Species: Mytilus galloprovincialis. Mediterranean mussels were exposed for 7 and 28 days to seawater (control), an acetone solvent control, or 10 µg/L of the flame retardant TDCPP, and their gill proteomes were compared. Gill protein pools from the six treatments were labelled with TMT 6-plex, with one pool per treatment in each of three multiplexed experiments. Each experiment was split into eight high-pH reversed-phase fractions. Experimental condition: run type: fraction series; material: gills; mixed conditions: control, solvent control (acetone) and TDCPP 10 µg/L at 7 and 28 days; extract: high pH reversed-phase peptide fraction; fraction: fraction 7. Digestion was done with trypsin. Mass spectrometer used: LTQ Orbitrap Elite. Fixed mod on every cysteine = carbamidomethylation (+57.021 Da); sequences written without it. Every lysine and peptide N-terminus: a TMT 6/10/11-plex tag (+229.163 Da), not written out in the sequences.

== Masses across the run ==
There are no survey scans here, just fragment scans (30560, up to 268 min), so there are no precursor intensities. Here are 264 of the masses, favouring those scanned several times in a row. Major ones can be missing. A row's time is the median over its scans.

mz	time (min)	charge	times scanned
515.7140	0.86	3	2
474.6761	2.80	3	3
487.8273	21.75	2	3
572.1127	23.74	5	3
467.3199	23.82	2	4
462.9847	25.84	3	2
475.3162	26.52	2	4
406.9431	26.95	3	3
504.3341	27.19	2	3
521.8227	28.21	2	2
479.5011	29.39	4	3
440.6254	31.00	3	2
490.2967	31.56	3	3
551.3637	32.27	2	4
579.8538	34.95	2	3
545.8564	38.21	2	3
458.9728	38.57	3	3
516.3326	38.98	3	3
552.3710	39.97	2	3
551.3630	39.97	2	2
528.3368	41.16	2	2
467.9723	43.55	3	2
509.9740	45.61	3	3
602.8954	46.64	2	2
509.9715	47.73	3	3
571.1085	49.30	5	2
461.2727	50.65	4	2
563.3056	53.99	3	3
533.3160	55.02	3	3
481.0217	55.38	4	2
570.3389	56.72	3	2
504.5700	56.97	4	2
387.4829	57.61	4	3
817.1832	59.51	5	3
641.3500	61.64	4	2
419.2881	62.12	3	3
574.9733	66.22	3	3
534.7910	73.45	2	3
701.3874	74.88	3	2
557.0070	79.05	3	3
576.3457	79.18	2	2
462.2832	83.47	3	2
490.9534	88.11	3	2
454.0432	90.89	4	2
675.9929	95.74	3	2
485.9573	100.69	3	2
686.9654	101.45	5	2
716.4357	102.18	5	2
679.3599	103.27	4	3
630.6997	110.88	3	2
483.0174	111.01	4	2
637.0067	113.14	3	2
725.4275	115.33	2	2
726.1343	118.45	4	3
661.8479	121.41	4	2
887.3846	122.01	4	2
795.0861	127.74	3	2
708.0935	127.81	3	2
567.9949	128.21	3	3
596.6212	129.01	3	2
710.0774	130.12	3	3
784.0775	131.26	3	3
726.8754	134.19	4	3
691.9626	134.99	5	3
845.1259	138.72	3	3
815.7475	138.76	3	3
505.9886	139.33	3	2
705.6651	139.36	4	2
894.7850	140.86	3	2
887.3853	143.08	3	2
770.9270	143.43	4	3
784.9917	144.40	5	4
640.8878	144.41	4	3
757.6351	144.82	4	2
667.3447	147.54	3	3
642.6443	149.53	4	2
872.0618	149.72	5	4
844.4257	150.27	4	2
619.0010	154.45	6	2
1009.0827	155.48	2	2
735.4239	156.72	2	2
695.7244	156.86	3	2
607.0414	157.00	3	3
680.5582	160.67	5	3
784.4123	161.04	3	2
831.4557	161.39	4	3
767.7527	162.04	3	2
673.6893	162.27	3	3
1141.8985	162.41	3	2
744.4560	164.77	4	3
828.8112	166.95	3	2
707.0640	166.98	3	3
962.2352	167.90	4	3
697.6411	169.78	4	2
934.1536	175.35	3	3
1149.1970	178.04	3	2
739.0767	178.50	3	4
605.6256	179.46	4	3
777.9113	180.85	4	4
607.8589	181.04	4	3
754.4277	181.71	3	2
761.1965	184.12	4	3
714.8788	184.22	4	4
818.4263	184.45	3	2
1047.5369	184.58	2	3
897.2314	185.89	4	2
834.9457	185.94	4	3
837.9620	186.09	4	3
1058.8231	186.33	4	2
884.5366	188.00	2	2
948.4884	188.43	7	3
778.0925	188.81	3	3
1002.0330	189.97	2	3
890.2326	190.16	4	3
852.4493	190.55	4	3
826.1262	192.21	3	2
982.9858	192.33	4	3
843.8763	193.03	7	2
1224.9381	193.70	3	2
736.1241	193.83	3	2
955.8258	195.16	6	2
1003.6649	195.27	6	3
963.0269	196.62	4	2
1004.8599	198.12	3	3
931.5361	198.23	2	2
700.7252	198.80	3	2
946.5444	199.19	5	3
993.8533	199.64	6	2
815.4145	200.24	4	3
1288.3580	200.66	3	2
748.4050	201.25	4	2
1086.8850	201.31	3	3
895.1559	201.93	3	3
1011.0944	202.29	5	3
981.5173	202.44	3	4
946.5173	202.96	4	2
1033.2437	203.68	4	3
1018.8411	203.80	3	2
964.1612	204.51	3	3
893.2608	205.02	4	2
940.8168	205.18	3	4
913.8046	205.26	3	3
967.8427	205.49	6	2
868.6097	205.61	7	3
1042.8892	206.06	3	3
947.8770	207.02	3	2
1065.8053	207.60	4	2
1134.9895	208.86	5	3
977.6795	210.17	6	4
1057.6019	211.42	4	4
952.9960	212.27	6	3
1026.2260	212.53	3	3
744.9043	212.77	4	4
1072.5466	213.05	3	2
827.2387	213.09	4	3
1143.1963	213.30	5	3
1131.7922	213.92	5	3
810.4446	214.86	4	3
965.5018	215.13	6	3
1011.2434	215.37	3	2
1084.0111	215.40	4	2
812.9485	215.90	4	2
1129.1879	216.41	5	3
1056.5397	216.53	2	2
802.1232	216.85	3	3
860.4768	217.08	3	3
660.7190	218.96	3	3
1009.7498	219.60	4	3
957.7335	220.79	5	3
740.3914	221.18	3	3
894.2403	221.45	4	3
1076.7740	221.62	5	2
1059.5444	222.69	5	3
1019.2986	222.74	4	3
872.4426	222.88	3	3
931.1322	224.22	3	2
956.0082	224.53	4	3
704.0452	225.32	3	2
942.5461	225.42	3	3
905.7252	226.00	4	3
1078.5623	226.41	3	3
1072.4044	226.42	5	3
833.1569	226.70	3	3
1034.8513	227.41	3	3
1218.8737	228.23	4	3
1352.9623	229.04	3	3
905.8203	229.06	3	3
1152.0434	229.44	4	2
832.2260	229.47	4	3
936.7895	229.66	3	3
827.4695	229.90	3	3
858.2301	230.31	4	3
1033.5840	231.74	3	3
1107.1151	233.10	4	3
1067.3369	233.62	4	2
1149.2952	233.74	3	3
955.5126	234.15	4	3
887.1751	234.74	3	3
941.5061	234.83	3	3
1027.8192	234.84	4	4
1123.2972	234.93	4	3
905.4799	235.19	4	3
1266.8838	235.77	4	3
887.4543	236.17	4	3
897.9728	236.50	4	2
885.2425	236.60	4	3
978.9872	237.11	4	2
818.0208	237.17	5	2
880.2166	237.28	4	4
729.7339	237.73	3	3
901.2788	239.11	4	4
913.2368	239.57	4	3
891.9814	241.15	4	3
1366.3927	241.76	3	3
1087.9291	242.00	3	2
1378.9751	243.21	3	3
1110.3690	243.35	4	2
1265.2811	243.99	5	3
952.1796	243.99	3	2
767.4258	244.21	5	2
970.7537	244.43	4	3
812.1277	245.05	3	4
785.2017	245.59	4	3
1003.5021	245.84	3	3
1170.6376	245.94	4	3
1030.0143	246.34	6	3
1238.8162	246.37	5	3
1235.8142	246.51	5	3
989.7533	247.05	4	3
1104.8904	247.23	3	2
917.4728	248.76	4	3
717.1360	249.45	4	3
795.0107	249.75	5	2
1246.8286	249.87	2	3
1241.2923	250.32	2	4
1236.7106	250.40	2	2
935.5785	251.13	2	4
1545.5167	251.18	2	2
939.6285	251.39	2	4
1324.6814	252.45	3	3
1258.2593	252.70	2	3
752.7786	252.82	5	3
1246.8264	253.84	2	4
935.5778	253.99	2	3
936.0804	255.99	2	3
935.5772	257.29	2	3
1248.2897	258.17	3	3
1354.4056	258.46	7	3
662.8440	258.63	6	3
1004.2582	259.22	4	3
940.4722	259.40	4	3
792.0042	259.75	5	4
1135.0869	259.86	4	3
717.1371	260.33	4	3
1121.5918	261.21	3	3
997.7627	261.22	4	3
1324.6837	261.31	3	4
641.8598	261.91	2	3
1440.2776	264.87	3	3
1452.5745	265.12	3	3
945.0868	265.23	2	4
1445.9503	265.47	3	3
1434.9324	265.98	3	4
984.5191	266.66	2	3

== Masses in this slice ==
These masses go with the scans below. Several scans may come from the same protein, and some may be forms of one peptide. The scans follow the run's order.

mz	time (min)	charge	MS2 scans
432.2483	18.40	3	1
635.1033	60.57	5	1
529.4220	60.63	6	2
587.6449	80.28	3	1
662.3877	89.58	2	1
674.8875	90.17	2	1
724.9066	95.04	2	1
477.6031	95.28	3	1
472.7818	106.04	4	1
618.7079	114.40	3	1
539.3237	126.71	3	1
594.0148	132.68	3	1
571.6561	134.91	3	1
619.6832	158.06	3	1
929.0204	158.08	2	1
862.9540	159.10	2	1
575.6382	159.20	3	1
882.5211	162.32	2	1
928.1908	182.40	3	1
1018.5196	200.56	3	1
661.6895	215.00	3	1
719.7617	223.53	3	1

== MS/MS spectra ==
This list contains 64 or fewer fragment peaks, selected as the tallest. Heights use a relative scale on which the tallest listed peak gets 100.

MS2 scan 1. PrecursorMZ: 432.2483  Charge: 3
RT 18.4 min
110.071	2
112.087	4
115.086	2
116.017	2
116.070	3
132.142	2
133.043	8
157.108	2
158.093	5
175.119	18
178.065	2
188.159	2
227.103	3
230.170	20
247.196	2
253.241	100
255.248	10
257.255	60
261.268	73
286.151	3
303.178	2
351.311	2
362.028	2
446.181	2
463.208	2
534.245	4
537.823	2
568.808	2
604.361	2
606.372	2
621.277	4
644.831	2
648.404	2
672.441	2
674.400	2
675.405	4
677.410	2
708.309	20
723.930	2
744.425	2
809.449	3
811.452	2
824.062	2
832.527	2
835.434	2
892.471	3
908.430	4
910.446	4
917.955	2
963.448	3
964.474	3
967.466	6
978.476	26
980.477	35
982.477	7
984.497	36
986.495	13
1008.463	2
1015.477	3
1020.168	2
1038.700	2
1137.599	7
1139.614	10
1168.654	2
Ions assigned:
175.119	y1 +R
303.178	y2 +Q
463.208	y3 +C
534.245	y4 +A
621.277	y5 +S
708.309	y6 +S
832.527	b4
157.108	y1-H2O
158.093	y1-NH3
286.151	y2-NH3
446.181	y3-NH3
112.087	imm. R-NH3
133.043	imm. C(cam)
230.170	cleaved tag
Peptide call: KSSACQR [probable]

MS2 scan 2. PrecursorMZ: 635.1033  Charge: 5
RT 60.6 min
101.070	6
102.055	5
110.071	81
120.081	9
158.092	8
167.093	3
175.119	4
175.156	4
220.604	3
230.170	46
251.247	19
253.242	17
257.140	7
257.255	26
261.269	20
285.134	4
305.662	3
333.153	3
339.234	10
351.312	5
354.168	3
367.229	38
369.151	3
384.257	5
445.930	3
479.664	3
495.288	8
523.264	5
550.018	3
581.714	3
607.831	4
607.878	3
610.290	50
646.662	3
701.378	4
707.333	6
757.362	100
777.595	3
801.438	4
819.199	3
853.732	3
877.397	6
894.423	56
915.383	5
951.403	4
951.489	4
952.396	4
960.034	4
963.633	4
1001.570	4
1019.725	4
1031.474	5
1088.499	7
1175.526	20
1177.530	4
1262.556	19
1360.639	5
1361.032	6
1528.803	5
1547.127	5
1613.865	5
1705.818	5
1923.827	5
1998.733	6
Ions assigned:
175.119	y1 +R
523.264	y5
610.290	y6 +S
757.362	y7 +F
894.423	y8 +H
1031.474	y9 +H
1088.499	y10 +G
1175.526	y11 +S
1262.556	y12 +S
367.229	b1 +H
495.288	b2 +Q
305.662	b3^2 +D
158.092	y1-NH3
877.397	y8-NH3
707.333	b4-NH3
354.168	b4-NH3^2
951.403	b6-NH3
339.234	a1
257.140	HF-CO internal
285.134	HF internal
369.151	SSGH internal
701.378	DNKN internal
101.070	imm. Q
102.055	imm. E
110.071	imm. H
120.081	imm. F
230.170	cleaved tag
Peptide call: HQDNEDGDNKNALSSGHHFSGSFGR [secure]

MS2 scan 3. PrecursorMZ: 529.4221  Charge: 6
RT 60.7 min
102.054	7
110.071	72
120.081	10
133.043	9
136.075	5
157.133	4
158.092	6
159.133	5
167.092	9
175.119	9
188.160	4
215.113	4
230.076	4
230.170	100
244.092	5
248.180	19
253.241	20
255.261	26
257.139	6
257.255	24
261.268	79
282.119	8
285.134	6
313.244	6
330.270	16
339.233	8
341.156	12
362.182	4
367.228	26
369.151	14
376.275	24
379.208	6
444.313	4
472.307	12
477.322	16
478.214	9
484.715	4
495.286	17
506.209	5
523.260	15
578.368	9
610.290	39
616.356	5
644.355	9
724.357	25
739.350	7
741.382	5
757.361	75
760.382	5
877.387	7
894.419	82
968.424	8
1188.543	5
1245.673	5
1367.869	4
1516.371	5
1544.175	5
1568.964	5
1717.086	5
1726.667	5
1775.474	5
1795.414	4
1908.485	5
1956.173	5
Same neutral mass as scan 2, in a different charge state and at about the same time. The peaks in common include scan 2's b1, b2, y1, y5, y6, y7 and y8.
Ions assigned:
175.119	y1 +R
379.208	y3 +FG
523.260	y5 +GS
610.290	y6 +S
757.361	y7 +F
894.419	y8 +H
367.228	b1 +H
495.286	b2 +Q
724.357	b4 +DN
968.424	b6 +ED
484.715	b6^2
158.092	y1-NH3
215.113	y2-NH3
362.182	y3-NH3
739.350	y7-H2O
877.387	y8-NH3
339.233	a1
230.076	DN internal
244.092	QD internal
257.139	HF-CO internal
282.119	SGH internal
285.134	HF internal
369.151	SSGH internal
444.313	NK-CO internal
472.307	NK internal
644.355	GDNK internal
102.054	imm. E
110.071	imm. H
120.081	imm. F
230.170	cleaved tag
Peptide call: HQDNEDGDNKNALSSGHHFSGSFGR [probable]

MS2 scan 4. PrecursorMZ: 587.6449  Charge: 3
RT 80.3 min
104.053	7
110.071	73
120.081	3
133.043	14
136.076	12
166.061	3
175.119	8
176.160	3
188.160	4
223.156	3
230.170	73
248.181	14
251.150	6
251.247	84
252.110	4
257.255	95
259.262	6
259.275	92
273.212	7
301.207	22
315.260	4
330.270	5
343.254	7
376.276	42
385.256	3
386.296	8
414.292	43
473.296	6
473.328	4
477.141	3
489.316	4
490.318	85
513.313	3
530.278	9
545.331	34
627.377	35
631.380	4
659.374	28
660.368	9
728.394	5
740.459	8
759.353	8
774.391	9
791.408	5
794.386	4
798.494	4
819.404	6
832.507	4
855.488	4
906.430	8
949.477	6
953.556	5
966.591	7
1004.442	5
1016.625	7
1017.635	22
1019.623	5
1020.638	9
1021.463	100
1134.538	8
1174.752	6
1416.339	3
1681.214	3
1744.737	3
Ions assigned:
376.276	y1 +K
490.318	y2 +N
627.377	y3 +H
740.459	y4 +L
855.488	y5 +D
301.207	b1 +A
414.292	b2 +L
545.331	b3 +M
659.374	b4 +N
819.404	b5 +C
906.430	b6 +S
1021.463	b7 +D
1134.538	b8 +L
473.296	y2-NH3
1004.442	b7-NH3
273.212	a1
386.296	a2
631.380	a4
791.408	a5
223.156	LH-CO internal
251.150	LH internal
252.110	HN internal
477.141	NCSD internal
104.053	imm. M
110.071	imm. H
133.043	imm. C(cam)
230.170	cleaved tag
Peptide call: ALMNCSDLHNK [secure]

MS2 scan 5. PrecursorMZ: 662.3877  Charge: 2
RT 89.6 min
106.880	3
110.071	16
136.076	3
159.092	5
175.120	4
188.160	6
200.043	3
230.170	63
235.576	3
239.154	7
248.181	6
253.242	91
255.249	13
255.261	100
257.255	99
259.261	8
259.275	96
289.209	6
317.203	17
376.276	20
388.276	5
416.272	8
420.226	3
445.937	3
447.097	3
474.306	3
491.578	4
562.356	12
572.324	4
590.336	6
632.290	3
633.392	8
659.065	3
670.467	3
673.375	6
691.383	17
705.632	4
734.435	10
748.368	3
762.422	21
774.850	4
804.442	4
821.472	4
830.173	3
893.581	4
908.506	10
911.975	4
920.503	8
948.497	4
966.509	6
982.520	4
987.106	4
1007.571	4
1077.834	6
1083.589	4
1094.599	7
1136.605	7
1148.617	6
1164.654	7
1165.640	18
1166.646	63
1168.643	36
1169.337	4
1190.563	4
Ions assigned:
376.276	y1 +K
562.356	y2 +W
633.392	y3 +A
734.435	y4 +T
821.472	y5 +S
908.506	y6 +S
1007.571	y7 +V
317.203	b1 +S
416.272	b2 +V
590.336	b4 +SS
691.383	b5 +T
762.422	b6 +A
948.497	b7 +W
804.442	y5-NH3
572.324	b4-H2O
673.375	b5-H2O
289.209	a1
388.276	a2
920.503	a7
159.092	imm. W
230.170	cleaved tag
Peptide call: SVSSTAWK [secure]

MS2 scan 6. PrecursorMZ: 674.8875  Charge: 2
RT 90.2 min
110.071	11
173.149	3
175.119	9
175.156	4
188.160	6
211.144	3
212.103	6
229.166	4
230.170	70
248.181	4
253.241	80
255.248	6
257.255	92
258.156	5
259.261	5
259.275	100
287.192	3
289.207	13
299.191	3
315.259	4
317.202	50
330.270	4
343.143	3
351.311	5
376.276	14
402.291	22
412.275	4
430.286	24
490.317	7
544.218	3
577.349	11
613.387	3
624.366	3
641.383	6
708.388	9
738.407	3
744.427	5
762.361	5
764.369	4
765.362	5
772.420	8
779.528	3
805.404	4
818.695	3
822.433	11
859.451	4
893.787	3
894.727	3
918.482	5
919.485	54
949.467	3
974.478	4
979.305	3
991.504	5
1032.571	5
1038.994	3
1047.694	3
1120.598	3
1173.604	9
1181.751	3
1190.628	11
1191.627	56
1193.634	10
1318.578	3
Ions assigned:
376.276	y1 +K
490.317	y2 +N
577.349	y3 +S
708.388	y4 +M
822.433	y5 +N
919.485	y6 +P
1032.571	y7 +L
317.202	b1 +S
430.286	b2 +L
641.383	b4 +PN
772.420	b5 +M
859.451	b6 +S
805.404	y5-NH3
412.275	b2-H2O
289.207	a1
402.291	a2
613.387	a4
744.427	a5
343.143	PNM internal
544.218	PNMSN internal
230.170	cleaved tag
Peptide call: SLPNMSNK [secure]

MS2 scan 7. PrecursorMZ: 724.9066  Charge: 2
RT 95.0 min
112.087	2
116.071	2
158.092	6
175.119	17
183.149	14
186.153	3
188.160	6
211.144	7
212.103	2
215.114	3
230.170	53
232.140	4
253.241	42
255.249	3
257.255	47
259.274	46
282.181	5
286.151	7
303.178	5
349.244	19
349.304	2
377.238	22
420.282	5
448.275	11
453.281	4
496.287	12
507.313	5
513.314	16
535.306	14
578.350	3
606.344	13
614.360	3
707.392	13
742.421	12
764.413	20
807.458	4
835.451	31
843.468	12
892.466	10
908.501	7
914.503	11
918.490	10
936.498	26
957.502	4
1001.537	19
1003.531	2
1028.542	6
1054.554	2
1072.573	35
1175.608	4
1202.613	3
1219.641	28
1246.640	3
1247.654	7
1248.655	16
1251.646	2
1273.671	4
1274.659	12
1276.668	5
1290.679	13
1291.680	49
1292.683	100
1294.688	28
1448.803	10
Ions assigned:
175.119	y1 +R
232.140	y2 +G
303.178	y3 +A
513.314	y5 +PI
614.360	y6 +T
742.421	y8 +GA
843.468	y9 +T
914.503	y10 +A
1001.537	y11 +S
1072.573	y12 +A
377.238	b1 +F
448.275	b2 +A
535.306	b3 +S
606.344	b4 +A
707.392	b5 +T
764.413	b6 +G
835.451	b7 +A
936.498	b8 +T
158.092	y1-NH3
215.114	y2-NH3
286.151	y3-NH3
496.287	y5-NH3
1054.554	y12-H2O
918.490	b8-H2O
349.244	a1
420.282	a2
507.313	a3
578.350	a4
807.458	a7
908.501	a8
1448.803	parent
282.181	PIA internal
112.087	imm. R-NH3
230.170	cleaved tag
Peptide call: FASATGATPIAGR [secure]

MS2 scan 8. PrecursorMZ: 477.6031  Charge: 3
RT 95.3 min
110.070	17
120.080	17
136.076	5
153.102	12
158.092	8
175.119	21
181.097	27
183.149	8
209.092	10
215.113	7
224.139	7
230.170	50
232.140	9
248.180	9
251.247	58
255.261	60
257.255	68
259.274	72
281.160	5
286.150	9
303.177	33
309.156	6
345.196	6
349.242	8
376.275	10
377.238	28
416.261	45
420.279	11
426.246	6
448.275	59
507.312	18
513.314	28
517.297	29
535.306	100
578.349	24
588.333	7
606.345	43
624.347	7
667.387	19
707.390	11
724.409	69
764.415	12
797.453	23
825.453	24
Compared with scan 7, this peptide measures about 18.01 Da lighter. The peaks in common include scan 7's b3, b4, b5, b6, y1, y2, y3 and y5. Shifted by that mass: that scan's y8 to 724.409, y9 to 825.453.
Ions assigned:
175.119	y1 +R
232.140	y2 +G
303.177	y3 +A
416.261	y4 +I
513.314	y5 +P
667.387	y7 +AT[-18.0106]
724.409	y8 +G
825.453	y9 +T
377.238	b1 +F
448.275	b2 +A
535.306	b3 +S
606.345	b4 +A
707.390	b5 +T
764.415	b6 +G
158.092	y1-NH3
215.113	y2-NH3
286.150	y3-NH3
517.297	b3-H2O
588.333	b4-H2O
349.242	a1
420.279	a2
507.312	a3
578.349	a4
153.102	T[-18.0106]P-CO internal
181.097	T[-18.0106]P internal
309.156	GAT[-18.0106]P internal
120.080	imm. F
230.170	cleaved tag
Peptide call: FASATGAT[-18.0106]PIAGR [probable]

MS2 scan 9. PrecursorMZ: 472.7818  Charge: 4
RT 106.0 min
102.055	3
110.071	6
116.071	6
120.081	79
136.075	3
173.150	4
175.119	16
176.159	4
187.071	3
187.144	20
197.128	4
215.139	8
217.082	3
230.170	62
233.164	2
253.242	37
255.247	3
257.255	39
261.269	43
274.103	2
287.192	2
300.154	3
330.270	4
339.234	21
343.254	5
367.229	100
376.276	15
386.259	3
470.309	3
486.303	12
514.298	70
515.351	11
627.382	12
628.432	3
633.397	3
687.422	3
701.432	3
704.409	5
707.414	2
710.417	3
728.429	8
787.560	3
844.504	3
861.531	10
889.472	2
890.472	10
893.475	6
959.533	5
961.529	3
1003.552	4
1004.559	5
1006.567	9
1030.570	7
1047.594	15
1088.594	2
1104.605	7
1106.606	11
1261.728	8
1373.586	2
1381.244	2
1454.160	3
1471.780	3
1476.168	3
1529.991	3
Ions assigned:
175.119	y1 +R
861.531	y5
1047.594	y7 +AD
1261.728	y9 +TL
367.229	b1 +H
514.298	b2 +F
627.382	b3 +L
728.429	b4 +T
515.351	y2-NH3
628.432	y3-NH3
844.504	y5-NH3
959.533	y6-NH3
1030.570	y7-NH3
710.417	b4-H2O
339.234	a1
486.303	a2
187.071	AD internal
187.144	LT-CO internal
197.128	LT-H2O internal
215.139	LT internal
217.082	SE internal
274.103	ADS internal
300.154	LAD internal
687.422	SEIK internal
102.055	imm. E
110.071	imm. H
120.081	imm. F
230.170	cleaved tag
Peptide call: HFLTLADSEIKR [secure]

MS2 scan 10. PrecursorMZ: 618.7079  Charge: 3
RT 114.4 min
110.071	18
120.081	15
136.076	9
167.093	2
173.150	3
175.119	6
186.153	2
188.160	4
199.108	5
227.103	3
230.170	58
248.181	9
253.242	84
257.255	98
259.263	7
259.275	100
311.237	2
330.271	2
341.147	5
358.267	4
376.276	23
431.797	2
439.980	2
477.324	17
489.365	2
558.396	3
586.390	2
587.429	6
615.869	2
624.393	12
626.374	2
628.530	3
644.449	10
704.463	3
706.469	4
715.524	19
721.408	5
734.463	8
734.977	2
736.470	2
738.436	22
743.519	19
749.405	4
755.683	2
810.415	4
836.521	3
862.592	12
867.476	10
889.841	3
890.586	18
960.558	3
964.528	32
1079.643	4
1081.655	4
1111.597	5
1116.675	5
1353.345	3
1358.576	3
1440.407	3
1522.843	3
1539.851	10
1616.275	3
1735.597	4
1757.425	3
Ions assigned:
376.276	y1 +K
477.324	y2 +T
624.393	y3 +F
738.436	y4 +N
867.476	y5 +E
964.528	y6 +P
1111.597	y7 +F
587.429	b1 +K
644.449	b2 +G
743.519	b3 +V
890.586	b4 +F
1116.675	b6 +PE
615.869	b7^2 +N
358.267	y1-H2O
721.408	y4-NH3
715.524	a3
862.592	a4
341.147	PEN internal
120.081	imm. F
230.170	cleaved tag
Peptide call: KGVFPENFTK [secure]

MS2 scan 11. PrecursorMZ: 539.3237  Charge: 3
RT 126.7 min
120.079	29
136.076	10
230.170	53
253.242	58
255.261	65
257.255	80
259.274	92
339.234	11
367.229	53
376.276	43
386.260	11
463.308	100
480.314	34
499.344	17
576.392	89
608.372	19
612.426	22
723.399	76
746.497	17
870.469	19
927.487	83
Ions assigned:
376.276	y1 +K
463.308	y2 +S
576.392	y3 +L
746.497	y5 +GI
367.229	b1 +H
480.314	b2 +L
608.372	b3 +Q
723.399	b4 +D
870.469	b5 +F
927.487	b6 +G
339.234	a1
120.079	imm. F
230.170	cleaved tag
Peptide call: HLQDFGILSK [secure]

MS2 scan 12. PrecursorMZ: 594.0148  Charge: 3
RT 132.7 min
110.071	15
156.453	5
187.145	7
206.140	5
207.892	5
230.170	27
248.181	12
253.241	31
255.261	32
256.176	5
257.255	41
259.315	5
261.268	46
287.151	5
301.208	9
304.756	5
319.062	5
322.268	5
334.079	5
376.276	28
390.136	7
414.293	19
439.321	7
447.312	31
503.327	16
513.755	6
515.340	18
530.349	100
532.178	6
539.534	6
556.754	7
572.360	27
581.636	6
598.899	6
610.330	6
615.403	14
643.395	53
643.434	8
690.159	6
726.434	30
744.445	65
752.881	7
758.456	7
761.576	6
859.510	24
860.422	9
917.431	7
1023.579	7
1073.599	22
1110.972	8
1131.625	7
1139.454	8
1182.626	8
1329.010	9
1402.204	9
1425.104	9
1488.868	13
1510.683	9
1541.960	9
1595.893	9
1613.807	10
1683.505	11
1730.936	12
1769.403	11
Ions assigned:
376.276	y1 +K
447.312	y2 +A
301.208	b1 +A
414.293	b2 +I
515.340	b3 +T
572.360	b4 +G
643.395	b5 +A
744.445	b6 +T
1073.599	b9 +LTD
530.349	y3-CH4SO
643.434	y4-CH4SO
758.456	y5-CH4SO
859.510	y6-CH4SO
726.434	b6-H2O
615.403	a5
230.170	cleaved tag
Peptide call: AITGATLTDIM[+15.9949]AK [secure]

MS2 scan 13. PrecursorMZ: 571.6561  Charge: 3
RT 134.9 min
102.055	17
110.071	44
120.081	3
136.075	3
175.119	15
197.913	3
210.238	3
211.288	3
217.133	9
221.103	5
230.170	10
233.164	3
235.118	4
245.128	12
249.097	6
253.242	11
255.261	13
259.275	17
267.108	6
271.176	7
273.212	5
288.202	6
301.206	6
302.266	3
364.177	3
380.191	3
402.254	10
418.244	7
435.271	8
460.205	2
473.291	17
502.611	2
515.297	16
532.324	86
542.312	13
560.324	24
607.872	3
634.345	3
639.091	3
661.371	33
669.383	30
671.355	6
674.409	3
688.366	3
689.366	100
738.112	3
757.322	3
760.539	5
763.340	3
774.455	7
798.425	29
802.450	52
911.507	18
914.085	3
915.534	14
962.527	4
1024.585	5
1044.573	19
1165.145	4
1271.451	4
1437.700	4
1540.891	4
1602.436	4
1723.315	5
Ions assigned:
175.119	y1 +R
288.202	y2 +L
435.271	y3 +F
532.324	y4 +P
669.383	y5 +H
798.425	y6 +E
911.507	y7 +L
1024.585	y8 +L
301.206	b1 +A
402.254	b2 +T
473.291	b3 +A
560.324	b4 +S
689.366	b5 +E
802.450	b6 +L
915.534	b7 +L
1044.573	b8 +E
271.176	y2-NH3
418.244	y3-NH3
515.297	y4-NH3
542.312	b4-H2O
671.355	b5-H2O
273.212	a1
661.371	a5
774.455	a6
217.133	PF-CO internal
235.118	HP internal
245.128	PF internal
249.097	EH-H2O internal
267.108	EH internal
380.191	LEH internal
102.055	imm. E
110.071	imm. H
120.081	imm. F
230.170	cleaved tag
Peptide call: ATASELLEHPFLR [secure]

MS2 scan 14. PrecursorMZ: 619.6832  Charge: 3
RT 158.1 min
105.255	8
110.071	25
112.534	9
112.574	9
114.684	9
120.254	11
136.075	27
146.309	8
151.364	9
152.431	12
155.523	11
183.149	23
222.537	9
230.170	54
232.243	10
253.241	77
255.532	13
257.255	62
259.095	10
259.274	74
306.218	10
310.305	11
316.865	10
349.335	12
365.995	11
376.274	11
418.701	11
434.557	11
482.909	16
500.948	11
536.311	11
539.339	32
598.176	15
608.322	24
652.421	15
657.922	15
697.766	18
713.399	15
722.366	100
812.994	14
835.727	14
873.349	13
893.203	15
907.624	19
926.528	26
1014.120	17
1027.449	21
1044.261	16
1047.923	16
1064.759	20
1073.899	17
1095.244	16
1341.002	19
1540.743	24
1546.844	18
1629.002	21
Ions assigned:
376.274	y1 +K
539.339	y2 +Y
652.421	y3 +I
608.322	b3 +NTY
722.366	b4 +N
136.075	imm. Y
230.170	cleaved tag
Peptide call: NTYNPICIIYK [secure]

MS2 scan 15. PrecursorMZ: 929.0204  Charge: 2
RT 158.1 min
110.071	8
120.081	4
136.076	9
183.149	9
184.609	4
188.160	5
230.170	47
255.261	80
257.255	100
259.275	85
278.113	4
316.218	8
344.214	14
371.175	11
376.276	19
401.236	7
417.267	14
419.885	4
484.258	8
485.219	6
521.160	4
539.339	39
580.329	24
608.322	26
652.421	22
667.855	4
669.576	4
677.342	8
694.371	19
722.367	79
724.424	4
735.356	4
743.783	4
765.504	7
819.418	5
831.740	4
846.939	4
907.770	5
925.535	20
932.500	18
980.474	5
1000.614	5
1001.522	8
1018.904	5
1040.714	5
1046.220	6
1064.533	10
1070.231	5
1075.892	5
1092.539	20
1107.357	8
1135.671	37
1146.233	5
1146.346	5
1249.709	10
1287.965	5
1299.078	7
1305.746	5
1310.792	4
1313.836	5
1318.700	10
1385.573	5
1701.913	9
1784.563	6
Same neutral mass as scan 14, at another charge and at about the same time. Recurring here: scan 14's b3, b4, y1, y2 and y3.
Ions assigned:
376.276	y1 +K
539.339	y2 +Y
652.421	y3 +I
765.504	y4 +I
925.535	y5 +C
1135.671	y7 +PI
1249.709	y8 +N
344.214	b1 +N
608.322	b3 +TY
722.367	b4 +N
819.418	b5 +P
932.500	b6 +I
1092.539	b7 +C
1318.700	b9 +II
316.218	a1
417.267	a2
580.329	a3
694.371	a4
1064.533	a7
278.113	YN internal
371.175	PIC internal
484.258	PICI internal
485.219	NPIC internal
136.076	imm. Y
230.170	cleaved tag
Peptide call: NTYNPICIIYK [secure]

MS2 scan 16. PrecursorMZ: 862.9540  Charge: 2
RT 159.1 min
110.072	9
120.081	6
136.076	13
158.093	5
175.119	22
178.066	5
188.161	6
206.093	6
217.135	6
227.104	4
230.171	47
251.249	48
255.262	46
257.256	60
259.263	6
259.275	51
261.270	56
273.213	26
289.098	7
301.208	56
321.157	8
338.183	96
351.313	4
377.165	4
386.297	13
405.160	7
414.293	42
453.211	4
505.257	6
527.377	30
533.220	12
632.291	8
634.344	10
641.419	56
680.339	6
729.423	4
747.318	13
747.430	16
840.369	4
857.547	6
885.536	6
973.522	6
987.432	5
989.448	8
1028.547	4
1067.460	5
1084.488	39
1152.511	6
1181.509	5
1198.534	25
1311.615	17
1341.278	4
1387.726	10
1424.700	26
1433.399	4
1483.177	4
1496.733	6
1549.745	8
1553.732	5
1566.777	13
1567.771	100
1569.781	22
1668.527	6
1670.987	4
Ions assigned:
175.119	y1 +R
338.183	y2 +Y
453.211	y3 +D
680.339	y5 +QV
840.369	y6 +C
987.432	y7 +F
1084.488	y8 +P
1198.534	y9 +N
1311.615	y10 +L
1424.700	y11 +I
301.208	b1 +A
414.293	b2 +I
527.377	b3 +L
641.419	b4 +N
885.536	b6 +PF
1387.726	b10
158.093	y1-NH3
321.157	y2-NH3
1067.460	y8-NH3
1181.509	y9-NH3
1028.547	b7-NH3
273.213	a1
386.297	a2
857.547	a6
289.098	CQ internal
405.160	PFC internal
533.220	PFCQ internal
632.291	PFCQV internal
747.318	PFCQVD internal
120.081	imm. F
136.076	imm. Y
230.171	cleaved tag
Peptide call: AILNPFCQVDYR [secure]

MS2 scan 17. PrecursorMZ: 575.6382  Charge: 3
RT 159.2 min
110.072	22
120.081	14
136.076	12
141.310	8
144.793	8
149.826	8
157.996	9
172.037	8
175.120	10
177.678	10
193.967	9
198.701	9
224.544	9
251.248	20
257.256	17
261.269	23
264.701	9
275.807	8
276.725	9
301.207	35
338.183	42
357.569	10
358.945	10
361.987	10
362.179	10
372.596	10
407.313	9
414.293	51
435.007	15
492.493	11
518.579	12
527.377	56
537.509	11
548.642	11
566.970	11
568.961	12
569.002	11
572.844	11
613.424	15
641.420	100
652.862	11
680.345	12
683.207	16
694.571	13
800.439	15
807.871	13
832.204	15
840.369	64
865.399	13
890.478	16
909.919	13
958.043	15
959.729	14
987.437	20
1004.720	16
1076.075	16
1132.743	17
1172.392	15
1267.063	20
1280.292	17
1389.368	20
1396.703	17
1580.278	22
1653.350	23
Same neutral mass as scan 16, in a different charge state and at about the same time. Shared peaks include that scan's b1, b2, b3, b4, y1, y2, y6 and y7.
Ions assigned:
175.120	y1 +R
338.183	y2 +Y
840.369	y6
987.437	y7 +F
301.207	b1 +A
414.293	b2 +I
527.377	b3 +L
641.420	b4 +N
613.424	a4
120.081	imm. F
136.076	imm. Y
Peptide call: AILNPFCQVDYR [secure]

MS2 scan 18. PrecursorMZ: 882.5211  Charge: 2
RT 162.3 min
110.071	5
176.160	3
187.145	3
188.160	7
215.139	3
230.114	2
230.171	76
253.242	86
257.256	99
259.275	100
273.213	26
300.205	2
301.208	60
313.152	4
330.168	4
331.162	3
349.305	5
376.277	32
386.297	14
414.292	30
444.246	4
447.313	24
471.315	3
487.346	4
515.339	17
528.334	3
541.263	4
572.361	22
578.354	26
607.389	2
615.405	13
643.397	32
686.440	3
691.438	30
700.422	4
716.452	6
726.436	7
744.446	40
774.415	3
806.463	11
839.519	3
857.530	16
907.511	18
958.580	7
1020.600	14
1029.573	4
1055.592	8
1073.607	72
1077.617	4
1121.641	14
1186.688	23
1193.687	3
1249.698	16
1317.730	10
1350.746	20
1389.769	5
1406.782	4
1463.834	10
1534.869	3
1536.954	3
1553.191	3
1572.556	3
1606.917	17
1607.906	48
Relative to scan 12, this peptide measures about 15.99 Da lighter. Shared peaks include that scan's b2, b3, b4, b5, b6, b9, y1 and y2.
Ions assigned:
376.277	y1 +K
447.313	y2 +A
578.354	y3 +M
691.438	y4 +I
806.463	y5 +D
907.511	y6 +T
1020.600	y7 +L
1121.641	y8 +T
1249.698	y10 +GA
1350.746	y11 +T
1463.834	y12 +I
301.208	b1 +A
414.292	b2 +I
515.339	b3 +T
572.361	b4 +G
643.397	b5 +A
744.446	b6 +T
857.530	b7 +L
958.580	b8 +T
1073.607	b9 +D
1186.688	b10 +I
1317.730	b11 +M
726.436	b6-H2O
839.519	b7-H2O
1055.592	b9-H2O
273.213	a1
386.297	a2
487.346	a3
615.405	a5
716.452	a6
187.145	IT-CO internal
215.139	IT internal
230.114	TGA internal
330.168	LTD internal
331.162	TGAT internal
230.171	cleaved tag
Peptide call: AITGATLTDIMAK [secure]

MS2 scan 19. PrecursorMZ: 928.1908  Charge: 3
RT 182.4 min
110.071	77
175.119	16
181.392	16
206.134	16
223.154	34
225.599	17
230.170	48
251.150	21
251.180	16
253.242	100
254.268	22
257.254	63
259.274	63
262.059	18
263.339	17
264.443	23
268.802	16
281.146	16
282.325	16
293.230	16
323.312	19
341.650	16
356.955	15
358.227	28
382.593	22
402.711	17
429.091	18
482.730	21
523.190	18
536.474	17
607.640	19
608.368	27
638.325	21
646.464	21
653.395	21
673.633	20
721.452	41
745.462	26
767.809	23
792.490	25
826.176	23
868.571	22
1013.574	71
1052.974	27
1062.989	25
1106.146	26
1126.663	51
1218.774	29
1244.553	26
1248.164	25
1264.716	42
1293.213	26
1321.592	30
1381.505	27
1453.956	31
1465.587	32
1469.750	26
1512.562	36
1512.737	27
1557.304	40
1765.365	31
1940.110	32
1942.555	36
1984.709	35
Ions assigned:
175.119	y1 +R
1013.574	y8
1126.663	y9 +I
358.227	b1 +Q
608.368	b3 +HL
721.452	b4 +L
792.490	b5 +A
110.071	imm. H
230.170	cleaved tag
Peptide call: QHLLAVGDNAGTLHILEIPWSLR [probable]

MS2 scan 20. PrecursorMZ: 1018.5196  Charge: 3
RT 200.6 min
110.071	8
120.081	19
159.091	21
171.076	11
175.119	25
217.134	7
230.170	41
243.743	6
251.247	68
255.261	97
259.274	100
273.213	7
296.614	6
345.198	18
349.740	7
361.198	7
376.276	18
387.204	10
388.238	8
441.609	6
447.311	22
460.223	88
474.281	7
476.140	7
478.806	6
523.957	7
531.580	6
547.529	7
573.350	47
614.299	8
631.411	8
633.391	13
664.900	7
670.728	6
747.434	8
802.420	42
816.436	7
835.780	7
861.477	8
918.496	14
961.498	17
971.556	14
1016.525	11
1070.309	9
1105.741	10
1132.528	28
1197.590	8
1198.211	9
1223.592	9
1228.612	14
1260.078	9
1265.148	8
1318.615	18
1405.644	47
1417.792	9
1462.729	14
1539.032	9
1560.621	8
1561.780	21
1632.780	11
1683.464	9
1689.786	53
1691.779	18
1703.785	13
Ions assigned:
175.119	y1 +R
361.198	y2 +W
474.281	y3 +L
573.350	y4 +V
802.420	y6 +ND
1132.528	y9 +NTD
1318.615	y10 +W
1405.644	y11 +S
1632.780	y13 +NL
1689.786	y14 +G
345.198	b1 +D
460.223	b2 +D
614.299	b4 +PG
971.556	b5 +K
816.436	b11-NH3^2
387.204	LSW internal
120.081	imm. F
159.091	imm. W
230.170	cleaved tag
Peptide call: DDPGKFFVGNLSWNTDNDVLWR [secure]

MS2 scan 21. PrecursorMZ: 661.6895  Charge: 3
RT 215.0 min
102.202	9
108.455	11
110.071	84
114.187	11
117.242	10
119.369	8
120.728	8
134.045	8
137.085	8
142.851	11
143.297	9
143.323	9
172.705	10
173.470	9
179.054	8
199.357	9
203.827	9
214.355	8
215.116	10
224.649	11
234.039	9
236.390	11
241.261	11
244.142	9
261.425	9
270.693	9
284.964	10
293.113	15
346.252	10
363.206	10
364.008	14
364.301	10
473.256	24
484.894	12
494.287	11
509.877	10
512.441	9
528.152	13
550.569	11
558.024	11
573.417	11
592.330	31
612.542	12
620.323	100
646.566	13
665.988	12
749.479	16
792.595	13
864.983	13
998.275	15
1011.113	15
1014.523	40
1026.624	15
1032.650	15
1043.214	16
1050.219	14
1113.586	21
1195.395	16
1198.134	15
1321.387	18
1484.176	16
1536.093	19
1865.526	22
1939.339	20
Ions assigned:
1014.523	y8
1113.586	y9 +V
473.256	b3 +GDA
620.323	b4 +F
215.116	y2-NH3
592.330	a4
110.071	imm. H
Peptide call: GDAFHLVLEYIYTGR [probable]

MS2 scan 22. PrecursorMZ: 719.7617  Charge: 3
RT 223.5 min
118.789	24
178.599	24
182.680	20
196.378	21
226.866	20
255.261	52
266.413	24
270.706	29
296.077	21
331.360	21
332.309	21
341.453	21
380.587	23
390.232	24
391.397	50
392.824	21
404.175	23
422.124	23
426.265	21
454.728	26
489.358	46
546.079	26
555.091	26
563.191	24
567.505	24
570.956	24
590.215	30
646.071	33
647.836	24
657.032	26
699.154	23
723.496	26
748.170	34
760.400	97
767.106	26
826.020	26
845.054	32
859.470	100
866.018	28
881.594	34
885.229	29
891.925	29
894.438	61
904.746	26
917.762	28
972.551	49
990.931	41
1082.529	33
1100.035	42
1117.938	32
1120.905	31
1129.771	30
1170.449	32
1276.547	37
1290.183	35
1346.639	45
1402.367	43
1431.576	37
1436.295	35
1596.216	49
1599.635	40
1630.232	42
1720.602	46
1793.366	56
Ions assigned:
489.358	y2 +LK
760.400	b5
859.470	b6 +V
972.551	b7 +L
Peptide call: NISSEVLVAIFEHLK [outside chance]

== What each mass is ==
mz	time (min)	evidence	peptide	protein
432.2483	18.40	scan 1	KSSACQR	Apextrin C-terminal domain-containing protein (A0A8B6EPD9)
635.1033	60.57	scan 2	HQDNEDGDNKNALSSGHHFSGSFGR	Apextrin C-terminal domain-containing protein (A0A8B6EPD9)
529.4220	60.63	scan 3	HQDNEDGDNKNALSSGHHFSGSFGR	Apextrin C-terminal domain-containing protein (A0A8B6EPD9)
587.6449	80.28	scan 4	ALMNCSDLHNK	Carnitine O-palmitoyltransferase 2 (A0A8B6EIF1)
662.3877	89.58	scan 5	SVSSTAWK	ALMS motif domain-containing protein (A0A8B6FYH3)
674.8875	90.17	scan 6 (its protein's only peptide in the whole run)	SLPNMSNK	Uncharacterized protein (A0A8B6EZJ4) (rests on one peptide)
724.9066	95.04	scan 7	FASATGATPIAGR	Small ribosomal subunit protein uS2 (A0A8B6EKC0)
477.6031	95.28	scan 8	FASATGAT[-18.0106]PIAGR	Small ribosomal subunit protein uS2 (A0A8B6EKC0)
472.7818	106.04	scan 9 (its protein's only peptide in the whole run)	HFLTLADSEIKR	Wolfamin (A0A8B6EXV9) (rests on one peptide)
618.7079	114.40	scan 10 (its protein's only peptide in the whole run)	KGVFPENFTK	Amphiphysin (A0A8B6E4C0) (rests on one peptide)
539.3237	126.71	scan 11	HLQDFGILSK	Transmembrane protein 143 (A0A8B6FQ82)
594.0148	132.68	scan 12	AITGATLTDIM[+15.9949]AK	Large ribosomal subunit protein eL24 (A0A8B6C757)
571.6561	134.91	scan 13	ATASELLEHPFLR	non-specific serine/threonine protein kinase (A0A8B6E3P0)
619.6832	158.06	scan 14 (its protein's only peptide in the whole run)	NTYNPICIIYK	Uncharacterized protein (A0A8B6HF91) (rests on one peptide)
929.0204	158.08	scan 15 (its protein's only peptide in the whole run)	NTYNPICIIYK	Uncharacterized protein (A0A8B6HF91) (rests on one peptide)
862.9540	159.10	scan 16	AILNPFCQVDYR	Protein transport protein SEC23 (A0A8B6BZ28)
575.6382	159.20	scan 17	AILNPFCQVDYR	Protein transport protein SEC23 (A0A8B6BZ28)
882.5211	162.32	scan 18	AITGATLTDIMAK	Large ribosomal subunit protein eL24 (A0A8B6C757)
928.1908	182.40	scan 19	QHLLAVGDNAGTLHILEIPWSLR	WD repeat-containing protein 63 (A0A8B6FPZ4)
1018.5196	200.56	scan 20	DDPGKFFVGNLSWNTDNDVLWR	RNA-binding protein Musashi (A0A8B6D2Y9)
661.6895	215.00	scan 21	GDAFHLVLEYIYTGR	BTB domain-containing protein (A0A8B6GV78)
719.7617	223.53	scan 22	NISSEVLVAIFEHLK (only a guess)	BTB domain-containing protein (A0A8B6GV78), if the peptide is right

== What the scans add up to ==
- Scans 1, 2 and 3: 2 peptides of Apextrin C-terminal domain-containing protein (MGAL_10B026679, A0A8B6EPD9). These scans cover residues 44-68 and 172-178 of its 223 residues.